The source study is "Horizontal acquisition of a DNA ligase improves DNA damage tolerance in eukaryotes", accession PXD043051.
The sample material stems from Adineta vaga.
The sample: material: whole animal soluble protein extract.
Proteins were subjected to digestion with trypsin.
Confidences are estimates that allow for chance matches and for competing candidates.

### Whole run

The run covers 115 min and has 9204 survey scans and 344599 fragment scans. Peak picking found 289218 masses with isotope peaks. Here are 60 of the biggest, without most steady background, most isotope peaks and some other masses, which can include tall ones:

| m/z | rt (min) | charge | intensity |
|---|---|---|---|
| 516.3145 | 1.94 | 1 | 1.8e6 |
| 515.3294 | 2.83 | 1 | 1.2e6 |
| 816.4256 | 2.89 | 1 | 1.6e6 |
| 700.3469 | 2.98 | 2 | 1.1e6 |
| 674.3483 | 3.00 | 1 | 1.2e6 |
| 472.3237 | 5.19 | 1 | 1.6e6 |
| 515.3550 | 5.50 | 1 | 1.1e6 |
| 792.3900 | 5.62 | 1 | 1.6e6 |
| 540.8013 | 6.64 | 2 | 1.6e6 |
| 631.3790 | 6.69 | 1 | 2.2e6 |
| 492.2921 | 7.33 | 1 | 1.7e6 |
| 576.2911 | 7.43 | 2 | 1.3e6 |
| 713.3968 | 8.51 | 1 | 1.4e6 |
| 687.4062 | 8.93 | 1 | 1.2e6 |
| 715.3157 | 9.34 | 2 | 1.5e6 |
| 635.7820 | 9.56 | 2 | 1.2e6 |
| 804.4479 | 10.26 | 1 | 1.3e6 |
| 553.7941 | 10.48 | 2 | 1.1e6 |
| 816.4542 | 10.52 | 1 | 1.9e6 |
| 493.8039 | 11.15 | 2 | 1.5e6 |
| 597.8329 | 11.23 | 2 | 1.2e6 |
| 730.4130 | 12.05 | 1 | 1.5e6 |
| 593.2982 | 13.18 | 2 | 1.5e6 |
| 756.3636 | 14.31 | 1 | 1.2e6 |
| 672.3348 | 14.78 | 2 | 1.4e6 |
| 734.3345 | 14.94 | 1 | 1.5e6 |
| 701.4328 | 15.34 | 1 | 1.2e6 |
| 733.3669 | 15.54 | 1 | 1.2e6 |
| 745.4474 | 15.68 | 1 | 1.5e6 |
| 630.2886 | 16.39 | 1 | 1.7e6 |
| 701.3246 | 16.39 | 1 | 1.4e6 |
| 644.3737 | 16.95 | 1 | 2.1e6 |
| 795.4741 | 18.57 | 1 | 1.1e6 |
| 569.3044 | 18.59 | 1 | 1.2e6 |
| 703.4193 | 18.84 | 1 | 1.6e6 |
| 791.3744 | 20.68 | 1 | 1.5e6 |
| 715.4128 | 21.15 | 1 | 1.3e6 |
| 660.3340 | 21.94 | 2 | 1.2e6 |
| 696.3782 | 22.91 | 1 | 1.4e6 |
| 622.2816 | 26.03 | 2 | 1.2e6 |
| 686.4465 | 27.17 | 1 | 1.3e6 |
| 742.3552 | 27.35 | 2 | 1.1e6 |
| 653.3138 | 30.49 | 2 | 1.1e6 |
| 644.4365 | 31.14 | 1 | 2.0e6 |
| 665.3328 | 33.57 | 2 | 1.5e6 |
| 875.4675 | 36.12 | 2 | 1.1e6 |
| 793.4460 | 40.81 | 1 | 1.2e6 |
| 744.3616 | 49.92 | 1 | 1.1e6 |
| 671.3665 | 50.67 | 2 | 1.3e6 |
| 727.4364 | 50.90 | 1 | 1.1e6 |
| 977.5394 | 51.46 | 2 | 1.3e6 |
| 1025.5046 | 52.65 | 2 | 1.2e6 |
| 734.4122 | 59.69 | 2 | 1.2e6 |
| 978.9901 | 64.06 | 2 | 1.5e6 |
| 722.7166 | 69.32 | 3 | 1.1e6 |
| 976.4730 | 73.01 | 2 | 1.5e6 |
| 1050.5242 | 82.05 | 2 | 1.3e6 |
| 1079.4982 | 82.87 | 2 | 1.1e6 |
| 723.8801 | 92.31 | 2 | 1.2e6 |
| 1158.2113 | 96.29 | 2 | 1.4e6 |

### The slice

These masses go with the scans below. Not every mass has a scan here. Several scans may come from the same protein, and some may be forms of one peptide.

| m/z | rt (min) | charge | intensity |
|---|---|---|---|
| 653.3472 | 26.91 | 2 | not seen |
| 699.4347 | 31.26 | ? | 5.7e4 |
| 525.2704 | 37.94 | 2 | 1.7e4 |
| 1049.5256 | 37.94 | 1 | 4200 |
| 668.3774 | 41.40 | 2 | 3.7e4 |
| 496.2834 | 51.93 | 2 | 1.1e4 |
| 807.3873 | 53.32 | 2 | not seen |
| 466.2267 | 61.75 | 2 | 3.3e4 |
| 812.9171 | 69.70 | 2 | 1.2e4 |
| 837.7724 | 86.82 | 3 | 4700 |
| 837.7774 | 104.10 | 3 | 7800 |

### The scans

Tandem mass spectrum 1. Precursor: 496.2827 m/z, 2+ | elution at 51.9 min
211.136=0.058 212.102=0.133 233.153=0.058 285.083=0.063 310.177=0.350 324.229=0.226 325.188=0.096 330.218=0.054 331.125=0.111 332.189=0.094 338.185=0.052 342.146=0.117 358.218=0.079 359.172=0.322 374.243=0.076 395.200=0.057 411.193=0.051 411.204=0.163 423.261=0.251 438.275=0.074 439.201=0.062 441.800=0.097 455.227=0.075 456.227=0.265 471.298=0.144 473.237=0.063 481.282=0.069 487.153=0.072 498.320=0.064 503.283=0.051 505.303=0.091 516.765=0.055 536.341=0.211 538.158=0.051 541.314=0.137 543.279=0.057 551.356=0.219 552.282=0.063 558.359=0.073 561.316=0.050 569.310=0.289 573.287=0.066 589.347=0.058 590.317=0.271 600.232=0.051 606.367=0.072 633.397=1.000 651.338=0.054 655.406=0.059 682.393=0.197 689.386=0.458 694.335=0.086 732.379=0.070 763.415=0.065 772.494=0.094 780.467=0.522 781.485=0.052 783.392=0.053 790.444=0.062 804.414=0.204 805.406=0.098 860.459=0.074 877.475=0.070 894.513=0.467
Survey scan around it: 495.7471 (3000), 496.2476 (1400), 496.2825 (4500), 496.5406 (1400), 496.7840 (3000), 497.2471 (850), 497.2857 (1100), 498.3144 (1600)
Assignment: PNFPILYK 50% or PNFPIIYK 50%
From: transketolase (XAT740_LOCUS20457, A0A814S290, Adineta ricciae)
Interpreted peaks (top candidate):
y2: 310.177
y3: 423.261
y4: 536.341
y5: 633.397
y6: 780.467
y7: 894.513
b2: 212.102
b3: 359.172
b4: 456.227
b5: 569.310
b6: 682.393
y7-NH3: 877.475
b3-NH3: 342.146
b4-NH3: 439.201
b5-NH3: 552.282
a5: 541.314
internal PIL: 324.229
internal FPIL: 471.298

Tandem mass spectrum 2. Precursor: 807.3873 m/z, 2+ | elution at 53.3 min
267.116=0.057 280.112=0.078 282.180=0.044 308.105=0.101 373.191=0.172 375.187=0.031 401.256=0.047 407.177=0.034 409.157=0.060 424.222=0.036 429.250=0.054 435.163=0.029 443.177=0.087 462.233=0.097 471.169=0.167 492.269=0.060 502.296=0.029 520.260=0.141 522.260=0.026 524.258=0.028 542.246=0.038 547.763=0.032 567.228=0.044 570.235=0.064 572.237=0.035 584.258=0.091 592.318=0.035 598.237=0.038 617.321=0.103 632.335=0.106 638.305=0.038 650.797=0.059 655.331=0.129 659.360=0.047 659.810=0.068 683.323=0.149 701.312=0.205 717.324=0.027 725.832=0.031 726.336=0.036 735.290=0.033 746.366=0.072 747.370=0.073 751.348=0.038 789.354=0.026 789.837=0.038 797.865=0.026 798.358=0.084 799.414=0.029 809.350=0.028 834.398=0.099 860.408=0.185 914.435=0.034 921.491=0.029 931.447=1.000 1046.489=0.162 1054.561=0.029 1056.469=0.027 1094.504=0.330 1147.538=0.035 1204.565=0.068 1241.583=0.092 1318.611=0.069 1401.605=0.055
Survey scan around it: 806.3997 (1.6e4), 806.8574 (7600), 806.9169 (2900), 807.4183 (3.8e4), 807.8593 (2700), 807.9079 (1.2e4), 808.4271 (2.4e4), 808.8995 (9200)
Assignment: IVC(cam)FYPSDAVSAER 99%
From: transketolase (XAT740_LOCUS20457, A0A814S290, Adineta ricciae)
Interpreted peaks:
y4: 462.233
y6: 632.335
y7: 747.370
y8: 834.398
y9: 931.447
y10: 1094.504
y10²⁺: 547.763
y11: 1241.583
y12: 1401.605
y12²⁺: 701.312
b3: 373.191
b4: 520.260
b5: 683.323
a5: 655.331
internal C(cam)F-CO: 280.112
internal C(cam)F: 308.105
internal VC(cam)F: 407.177
internal C(cam)FY: 471.169
internal VC(cam)FY: 570.235

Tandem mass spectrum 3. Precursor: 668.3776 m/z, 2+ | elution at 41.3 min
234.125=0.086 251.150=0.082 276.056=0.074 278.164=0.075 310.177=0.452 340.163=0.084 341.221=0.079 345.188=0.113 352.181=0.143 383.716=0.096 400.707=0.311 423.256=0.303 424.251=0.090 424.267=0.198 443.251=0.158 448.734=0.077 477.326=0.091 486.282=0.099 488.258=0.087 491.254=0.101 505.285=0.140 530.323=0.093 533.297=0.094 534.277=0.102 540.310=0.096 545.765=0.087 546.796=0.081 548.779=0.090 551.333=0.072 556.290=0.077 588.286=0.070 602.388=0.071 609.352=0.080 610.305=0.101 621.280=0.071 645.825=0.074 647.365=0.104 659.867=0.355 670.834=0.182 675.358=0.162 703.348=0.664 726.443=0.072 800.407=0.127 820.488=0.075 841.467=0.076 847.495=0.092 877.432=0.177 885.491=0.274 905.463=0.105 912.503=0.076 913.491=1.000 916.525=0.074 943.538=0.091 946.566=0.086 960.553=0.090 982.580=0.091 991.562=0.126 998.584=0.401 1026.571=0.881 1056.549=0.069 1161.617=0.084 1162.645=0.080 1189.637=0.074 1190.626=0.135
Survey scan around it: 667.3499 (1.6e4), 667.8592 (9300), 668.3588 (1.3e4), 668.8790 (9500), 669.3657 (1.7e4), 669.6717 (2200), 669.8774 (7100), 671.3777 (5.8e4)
Assignment: TSRPNFPILYK 65% or TSRPNFPIIYK 35%
From: transketolase (XAT740_LOCUS20457, A0A814S290, Adineta ricciae)
Interpreted peaks (top candidate):
y2: 310.177
y3: 423.256
y8: 991.562
b3: 345.188
b5: 556.290
b6: 703.348
b6²⁺: 352.181
b7: 800.407
b7²⁺: 400.707
b8: 913.491
b9: 1026.571
b10: 1189.637
b8-NH3²⁺: 448.734
a6: 675.358
a8: 885.491
a9: 998.584
p-NH3²⁺: 659.867

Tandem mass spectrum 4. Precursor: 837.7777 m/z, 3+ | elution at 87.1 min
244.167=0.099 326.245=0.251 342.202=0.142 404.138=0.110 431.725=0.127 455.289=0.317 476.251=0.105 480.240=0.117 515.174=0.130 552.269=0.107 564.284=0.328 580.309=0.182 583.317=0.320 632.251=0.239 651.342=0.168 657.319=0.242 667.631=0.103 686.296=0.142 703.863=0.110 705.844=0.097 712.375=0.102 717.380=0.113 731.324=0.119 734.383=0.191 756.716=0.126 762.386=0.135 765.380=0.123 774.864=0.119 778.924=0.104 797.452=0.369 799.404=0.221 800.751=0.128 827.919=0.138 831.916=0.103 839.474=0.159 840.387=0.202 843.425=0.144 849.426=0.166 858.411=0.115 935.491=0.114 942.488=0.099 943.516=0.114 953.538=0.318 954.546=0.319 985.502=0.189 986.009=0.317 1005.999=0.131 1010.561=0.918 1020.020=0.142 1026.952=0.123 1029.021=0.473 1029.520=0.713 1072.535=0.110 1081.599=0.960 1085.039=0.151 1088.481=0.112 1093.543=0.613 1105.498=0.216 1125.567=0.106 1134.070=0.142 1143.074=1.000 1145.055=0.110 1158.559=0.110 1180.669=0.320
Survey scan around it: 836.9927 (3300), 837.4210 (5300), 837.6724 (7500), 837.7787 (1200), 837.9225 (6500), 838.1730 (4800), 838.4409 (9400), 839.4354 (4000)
Assignment: IIVESSNDVC(cam)TIVAGGVTLHEAVK 90%
From: transketolase (XAT740_LOCUS20457, A0A814S290, Adineta ricciae)
Interpreted peaks:
y5: 583.317
y7: 797.452
y9: 953.538
y10: 1010.561
y11: 1081.599
y12: 1180.669
y19²⁺: 985.502
y20²⁺: 1029.021
y21²⁺: 1093.543
y22²⁺: 1143.074
y22³⁺: 762.386
b3: 326.245
b4: 455.289
b8: 858.411
y20-H2O²⁺: 1020.020
y21-NH3²⁺: 1085.039
y22-H2O²⁺: 1134.070
internal IVE: 342.202
internal SSND: 404.138
y9 isotope: 954.546
y19²⁺ isotope: 986.009
y20²⁺ isotope: 1029.520

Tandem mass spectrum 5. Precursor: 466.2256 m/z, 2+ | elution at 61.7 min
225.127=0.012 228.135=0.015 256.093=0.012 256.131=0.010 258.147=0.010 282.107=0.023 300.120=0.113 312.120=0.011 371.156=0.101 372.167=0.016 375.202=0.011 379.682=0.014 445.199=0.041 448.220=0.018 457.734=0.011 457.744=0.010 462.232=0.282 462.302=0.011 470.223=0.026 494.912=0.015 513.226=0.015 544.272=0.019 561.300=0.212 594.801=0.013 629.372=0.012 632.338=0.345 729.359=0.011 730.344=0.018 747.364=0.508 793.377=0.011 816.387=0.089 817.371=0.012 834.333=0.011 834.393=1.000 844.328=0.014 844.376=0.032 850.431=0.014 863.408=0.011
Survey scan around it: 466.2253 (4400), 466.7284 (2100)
Against scan 2, the neutral mass is about 682.32 Da lighter. The peaks in common include that scan's y4, y6, y7 and y8.
Assignment: PSDAVSAER 99%
From: transketolase (XAT740_LOCUS20457, A0A814S290, Adineta ricciae)
Interpreted peaks:
y3: 375.202
y4: 462.232
y5: 561.300
y6: 632.338
y7: 747.364
y8: 834.393
b3: 300.120
b4: 371.156
b5: 470.223
y5-NH3: 544.272
y7-H2O: 729.359
y7-NH3: 730.344
y8-H2O: 816.387
y8-NH3: 817.371
b3-H2O: 282.107
internal AVS: 258.147

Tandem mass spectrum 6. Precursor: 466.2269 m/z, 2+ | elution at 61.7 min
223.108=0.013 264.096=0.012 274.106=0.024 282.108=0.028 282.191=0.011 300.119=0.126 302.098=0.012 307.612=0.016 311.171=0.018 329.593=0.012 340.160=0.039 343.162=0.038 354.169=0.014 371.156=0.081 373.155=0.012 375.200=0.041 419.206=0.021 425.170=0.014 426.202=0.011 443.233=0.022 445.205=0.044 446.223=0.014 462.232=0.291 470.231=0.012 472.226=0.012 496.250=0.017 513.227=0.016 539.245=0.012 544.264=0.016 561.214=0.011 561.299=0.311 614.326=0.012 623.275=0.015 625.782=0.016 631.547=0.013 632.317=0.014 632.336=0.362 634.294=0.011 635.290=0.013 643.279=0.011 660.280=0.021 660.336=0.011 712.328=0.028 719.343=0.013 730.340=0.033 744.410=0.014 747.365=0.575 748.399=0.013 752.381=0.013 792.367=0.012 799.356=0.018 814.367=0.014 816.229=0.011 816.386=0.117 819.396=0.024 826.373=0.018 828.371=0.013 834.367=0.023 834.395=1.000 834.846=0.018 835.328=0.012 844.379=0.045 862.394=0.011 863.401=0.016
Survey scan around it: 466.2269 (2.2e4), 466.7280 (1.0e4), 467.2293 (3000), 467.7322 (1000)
Same precursor as scan 5 and at about the same time. Recurring here: scan 5's b3, b4, y3, y4, y5, y6, y7 and y8.
Assignment: PSDAVSAER 99%
From: transketolase (XAT740_LOCUS20457, A0A814S290, Adineta ricciae)
Interpreted peaks:
y3: 375.200
y4: 462.232
y5: 561.299
y6: 632.336
y7: 747.365
y8: 834.395
b3: 300.119
b4: 371.156
y4-NH3: 445.205
y4-NH3²⁺: 223.108
y6-H2O: 614.326
y7-NH3: 730.340
y8-H2O: 816.386
b3-H2O: 282.108
b6-H2O: 539.245
a4: 343.162
internal SDA: 274.106

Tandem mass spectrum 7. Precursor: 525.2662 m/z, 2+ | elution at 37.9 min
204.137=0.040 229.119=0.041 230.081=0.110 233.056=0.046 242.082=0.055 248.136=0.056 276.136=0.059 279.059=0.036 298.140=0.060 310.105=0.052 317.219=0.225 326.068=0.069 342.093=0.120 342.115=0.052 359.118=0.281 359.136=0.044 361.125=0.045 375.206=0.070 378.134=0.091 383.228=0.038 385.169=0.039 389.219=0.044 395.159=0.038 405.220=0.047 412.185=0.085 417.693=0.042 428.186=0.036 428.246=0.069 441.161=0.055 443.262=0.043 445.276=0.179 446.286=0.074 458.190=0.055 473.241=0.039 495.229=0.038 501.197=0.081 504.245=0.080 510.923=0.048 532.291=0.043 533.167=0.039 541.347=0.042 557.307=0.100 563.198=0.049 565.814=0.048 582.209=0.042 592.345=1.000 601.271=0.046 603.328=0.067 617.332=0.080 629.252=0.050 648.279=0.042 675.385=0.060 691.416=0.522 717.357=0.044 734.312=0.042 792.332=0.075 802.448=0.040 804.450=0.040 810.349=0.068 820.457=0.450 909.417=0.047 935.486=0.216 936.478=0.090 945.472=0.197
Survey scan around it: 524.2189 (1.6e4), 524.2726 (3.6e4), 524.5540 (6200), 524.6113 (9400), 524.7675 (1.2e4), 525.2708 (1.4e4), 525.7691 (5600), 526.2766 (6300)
Assignment: NDEVFQIGK 99%
From: transketolase (XAT740_LOCUS20457, A0A814S290, Adineta ricciae)
Interpreted peaks:
y2: 204.137
y3: 317.219
y4: 445.276
y5: 592.345
y6: 691.416
y7: 820.457
y8: 935.486
b2: 230.081
b3: 359.118
b4: 458.190
y4-NH3: 428.246
y7-H2O: 802.448
b3-NH3: 342.093
b4-NH3: 441.161
internal EV: 229.119
internal FQ: 276.136
internal VFQ: 375.206
internal FQI: 389.219
internal EVFQ: 504.245

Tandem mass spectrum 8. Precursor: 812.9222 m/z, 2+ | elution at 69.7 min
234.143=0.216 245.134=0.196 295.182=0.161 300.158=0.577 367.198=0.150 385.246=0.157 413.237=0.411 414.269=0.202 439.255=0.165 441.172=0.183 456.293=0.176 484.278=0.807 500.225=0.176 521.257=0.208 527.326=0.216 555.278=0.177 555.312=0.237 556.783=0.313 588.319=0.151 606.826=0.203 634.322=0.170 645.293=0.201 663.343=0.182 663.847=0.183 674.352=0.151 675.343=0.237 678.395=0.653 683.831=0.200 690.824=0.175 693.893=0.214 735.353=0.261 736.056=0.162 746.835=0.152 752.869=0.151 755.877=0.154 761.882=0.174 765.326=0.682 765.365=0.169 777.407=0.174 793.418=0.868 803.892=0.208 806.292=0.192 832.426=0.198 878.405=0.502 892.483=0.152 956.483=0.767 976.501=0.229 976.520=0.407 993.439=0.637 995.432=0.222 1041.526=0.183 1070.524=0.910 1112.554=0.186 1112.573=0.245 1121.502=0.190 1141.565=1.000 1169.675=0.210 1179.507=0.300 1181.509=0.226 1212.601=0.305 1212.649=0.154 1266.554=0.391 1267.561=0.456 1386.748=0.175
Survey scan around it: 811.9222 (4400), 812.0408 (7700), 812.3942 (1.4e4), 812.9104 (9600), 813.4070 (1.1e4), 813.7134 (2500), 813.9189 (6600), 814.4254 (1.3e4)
Assignment: AVELAANYDGAVYIR 99%
From: transketolase (XAT740_LOCUS20457, A0A814S290, Adineta ricciae)
Interpreted peaks:
y6: 678.395
y7: 793.418
y8: 956.483
y9: 1070.524
y10: 1141.565
y11: 1212.601
y12²⁺: 663.343
y14²⁺: 777.407
b3: 300.158
b4: 413.237
b5: 484.278
b6: 555.312
b8: 832.426
a4: 385.246
y12²⁺ isotope: 663.847

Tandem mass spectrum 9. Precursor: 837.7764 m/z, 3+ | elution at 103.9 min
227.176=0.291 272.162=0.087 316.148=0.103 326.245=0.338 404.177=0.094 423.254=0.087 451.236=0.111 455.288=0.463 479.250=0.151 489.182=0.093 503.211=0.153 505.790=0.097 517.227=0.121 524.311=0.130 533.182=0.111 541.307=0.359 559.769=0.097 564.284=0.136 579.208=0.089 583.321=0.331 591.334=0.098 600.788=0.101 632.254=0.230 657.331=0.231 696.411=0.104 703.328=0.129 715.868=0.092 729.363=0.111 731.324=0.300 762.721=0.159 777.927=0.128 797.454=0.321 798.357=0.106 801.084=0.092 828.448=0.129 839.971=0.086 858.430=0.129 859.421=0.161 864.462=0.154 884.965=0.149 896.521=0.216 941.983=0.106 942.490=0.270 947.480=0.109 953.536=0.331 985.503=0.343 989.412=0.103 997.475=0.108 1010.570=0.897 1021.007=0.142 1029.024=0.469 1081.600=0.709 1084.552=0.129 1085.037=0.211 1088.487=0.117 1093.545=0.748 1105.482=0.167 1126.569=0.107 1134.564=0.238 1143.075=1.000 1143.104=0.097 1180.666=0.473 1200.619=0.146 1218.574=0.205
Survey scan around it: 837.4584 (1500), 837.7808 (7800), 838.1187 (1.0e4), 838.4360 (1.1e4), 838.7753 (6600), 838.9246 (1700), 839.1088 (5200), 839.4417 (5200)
The same precursor as scan 4, but 17 min later. Recurring here: that scan's y9, y10, y11, y12, y19²⁺, y20²⁺, y21²⁺ and y22²⁺.
Assignment: IIVESSNDVC(cam)TIVAGGVTLHEAVK 99%
From: transketolase (XAT740_LOCUS20457, A0A814S290, Adineta ricciae)
Interpreted peaks:
y5: 583.321
y6: 696.411
y7: 797.454
y8: 896.521
y9: 953.536
y10: 1010.570
y10²⁺: 505.790
y11: 1081.600
y11²⁺: 541.307
y12: 1180.666
y15²⁺: 777.927
y17²⁺: 884.965
y18²⁺: 941.983
y19²⁺: 985.503
y20²⁺: 1029.024
y21²⁺: 1093.545
y21³⁺: 729.363
y22²⁺: 1143.075
b2: 227.176
b3: 326.245
b4: 455.288
b8: 858.430
b11: 1218.574
y21-H2O²⁺: 1084.552
y21-NH3²⁺: 1085.037
y22-NH3²⁺: 1134.564
b5-H2O: 524.311

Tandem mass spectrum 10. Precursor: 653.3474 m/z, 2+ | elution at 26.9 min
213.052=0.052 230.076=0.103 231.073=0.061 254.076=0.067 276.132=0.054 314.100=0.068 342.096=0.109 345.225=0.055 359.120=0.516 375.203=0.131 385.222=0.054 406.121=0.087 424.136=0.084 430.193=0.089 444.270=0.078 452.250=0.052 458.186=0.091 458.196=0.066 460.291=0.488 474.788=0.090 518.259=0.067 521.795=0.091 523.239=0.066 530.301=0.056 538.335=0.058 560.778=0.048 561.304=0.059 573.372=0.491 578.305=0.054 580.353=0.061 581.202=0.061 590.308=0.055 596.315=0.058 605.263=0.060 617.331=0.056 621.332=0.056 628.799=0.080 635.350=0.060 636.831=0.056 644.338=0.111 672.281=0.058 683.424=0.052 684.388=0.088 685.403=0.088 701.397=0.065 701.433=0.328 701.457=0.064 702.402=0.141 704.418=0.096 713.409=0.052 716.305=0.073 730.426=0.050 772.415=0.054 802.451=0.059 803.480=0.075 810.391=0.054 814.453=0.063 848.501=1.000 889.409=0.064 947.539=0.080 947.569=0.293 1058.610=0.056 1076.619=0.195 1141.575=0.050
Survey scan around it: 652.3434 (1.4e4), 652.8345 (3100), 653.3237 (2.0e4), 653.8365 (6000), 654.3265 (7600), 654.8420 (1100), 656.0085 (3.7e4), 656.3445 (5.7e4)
Against scan 7, this peptide measures about 256.16 Da heavier. Recurring here: that scan's b2, b3 and b4. Shifted by that mass: that scan's y2 to 460.291 (y4 here), y3 to 573.372 (y5 here), y4 to 701.433 (y6 here), y5 to 848.501 (y7 here), y6 to 947.569 (y8 here).
Assignment: NDEVFQIGK(cam)AK 65% or NDEVFQIGKAK(cam) 5%
From: transketolase (XAT740_LOCUS20457, A0A814S290, Adineta ricciae), if the peptide is right
Interpreted peaks (top candidate):
y4: 460.291
y5: 573.372
y6: 701.433
y7: 848.501
y8: 947.569
y9: 1076.619
y10²⁺: 596.315
b2: 230.076
b3: 359.120
b4: 458.186
b5: 605.263
y9-H2O: 1058.610
y9-NH3²⁺: 530.301
b2-NH3: 213.052
b3-NH3: 342.096
b10-H2O: 1141.575
a4: 430.193
p-H2O²⁺: 644.338
internal FQ: 276.132
internal VFQ: 375.203

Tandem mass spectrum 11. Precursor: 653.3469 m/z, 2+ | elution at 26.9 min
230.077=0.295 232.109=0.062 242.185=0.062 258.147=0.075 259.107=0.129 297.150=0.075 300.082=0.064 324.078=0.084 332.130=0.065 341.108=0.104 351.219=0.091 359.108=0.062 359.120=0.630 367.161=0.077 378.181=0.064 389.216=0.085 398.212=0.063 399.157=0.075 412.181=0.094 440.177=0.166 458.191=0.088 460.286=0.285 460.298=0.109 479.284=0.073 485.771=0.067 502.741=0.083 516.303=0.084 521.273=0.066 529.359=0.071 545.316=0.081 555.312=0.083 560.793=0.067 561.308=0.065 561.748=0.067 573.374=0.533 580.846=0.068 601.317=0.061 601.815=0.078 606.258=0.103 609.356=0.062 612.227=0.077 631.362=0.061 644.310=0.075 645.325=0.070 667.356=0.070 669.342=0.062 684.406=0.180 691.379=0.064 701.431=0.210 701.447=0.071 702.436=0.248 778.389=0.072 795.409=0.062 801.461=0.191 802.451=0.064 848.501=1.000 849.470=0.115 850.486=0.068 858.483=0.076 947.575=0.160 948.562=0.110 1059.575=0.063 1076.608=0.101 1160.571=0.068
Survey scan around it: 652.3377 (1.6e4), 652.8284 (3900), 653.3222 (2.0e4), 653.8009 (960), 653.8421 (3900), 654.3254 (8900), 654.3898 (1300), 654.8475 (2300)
Relative to scan 7, the neutral mass is about 256.16 Da heavier. The peaks in common include that scan's b2, b3 and b4. Moved by the same mass: that scan's y2 to 460.286 (y4 here), y3 to 573.374 (y5 here), y4 to 701.431 (y6 here), y5 to 848.501 (y7 here), y6 to 947.575 (y8 here).
Assignment: NDEVFQIGK(cam)AK 60% or NDEVFQIGKAK(cam) 10%
From: transketolase (XAT740_LOCUS20457, A0A814S290, Adineta ricciae), if the peptide is right
Interpreted peaks (top candidate):
y4: 460.286
y5: 573.374
y6: 701.431
y6²⁺: 351.219
y7: 848.501
y8: 947.575
y9: 1076.608
b2: 230.077
b3: 359.120
b4: 458.191
y6-NH3: 684.406
y9-NH3: 1059.575
b3-H2O: 341.108
b4-H2O: 440.177
internal FQI: 389.216

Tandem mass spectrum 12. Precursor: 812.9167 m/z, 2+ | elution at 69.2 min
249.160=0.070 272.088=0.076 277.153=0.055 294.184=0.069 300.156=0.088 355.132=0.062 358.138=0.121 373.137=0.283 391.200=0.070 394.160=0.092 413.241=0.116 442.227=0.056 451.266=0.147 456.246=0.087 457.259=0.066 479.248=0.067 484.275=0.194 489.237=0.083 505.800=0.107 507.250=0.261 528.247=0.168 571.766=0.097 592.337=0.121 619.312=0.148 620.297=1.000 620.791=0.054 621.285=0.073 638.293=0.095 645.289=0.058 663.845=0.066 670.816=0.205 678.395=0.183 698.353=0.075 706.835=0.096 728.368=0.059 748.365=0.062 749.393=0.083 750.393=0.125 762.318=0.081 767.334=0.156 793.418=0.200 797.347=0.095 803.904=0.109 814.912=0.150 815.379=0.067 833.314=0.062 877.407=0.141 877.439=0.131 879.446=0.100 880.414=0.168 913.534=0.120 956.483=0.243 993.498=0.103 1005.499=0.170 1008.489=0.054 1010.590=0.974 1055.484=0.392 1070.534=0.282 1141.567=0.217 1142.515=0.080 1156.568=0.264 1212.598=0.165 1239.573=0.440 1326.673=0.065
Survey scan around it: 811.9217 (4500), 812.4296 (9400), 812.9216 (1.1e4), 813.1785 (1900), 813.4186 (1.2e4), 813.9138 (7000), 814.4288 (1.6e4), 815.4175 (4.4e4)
Same precursor as scan 8. The peaks in common include scan 8's b4, b5, y6, y7, y8, y9, y10 and y11.
Assignment: AVELAANYDGAVYIR 99%
From: transketolase (XAT740_LOCUS20457, A0A814S290, Adineta ricciae)
Interpreted peaks:
y3: 451.266
y6: 678.395
y7: 793.418
y8: 956.483
y9: 1070.534
y10: 1141.567
y11: 1212.598
b3: 300.156
b4: 413.241
b5: 484.275
b12-H2O: 1156.568
p-H2O²⁺: 803.904
internal GAVY: 391.200

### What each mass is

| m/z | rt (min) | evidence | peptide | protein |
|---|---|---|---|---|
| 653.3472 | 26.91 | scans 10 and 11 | NDEVFQIGK(cam)AK (uncertain) | transketolase (A0A814S290), if the peptide is right |
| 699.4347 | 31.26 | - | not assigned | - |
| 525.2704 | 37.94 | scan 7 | NDEVFQIGK | transketolase (A0A814S290) |
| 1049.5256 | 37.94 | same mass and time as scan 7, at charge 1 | NDEVFQIGK | transketolase (A0A814S290) |
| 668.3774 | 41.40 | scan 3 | TSRPNFPILYK (I or L uncertain) | transketolase (A0A814S290) |
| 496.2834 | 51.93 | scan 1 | PNFPILYK (I or L uncertain) | transketolase (A0A814S290) |
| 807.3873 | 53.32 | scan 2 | IVC(cam)FYPSDAVSAER | transketolase (A0A814S290) |
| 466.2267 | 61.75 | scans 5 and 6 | PSDAVSAER | transketolase (A0A814S290) |
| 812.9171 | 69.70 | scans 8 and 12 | AVELAANYDGAVYIR | transketolase (A0A814S290) |
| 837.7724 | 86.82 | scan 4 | IIVESSNDVC(cam)TIVAGGVTLHEAVK | transketolase (A0A814S290) |
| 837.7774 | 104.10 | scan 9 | IIVESSNDVC(cam)TIVAGGVTLHEAVK | transketolase (A0A814S290) |

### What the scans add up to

- Scans 1, 2, 3, 4, 5, 6, 7, 8, 9 and 12: 7 peptides of transketolase (XAT740_LOCUS20457, A0A814S290, Adineta ricciae). These scans cover residues 443-491 and 494-517 of its 620 residues. Scans 10 and 11 may belong here too.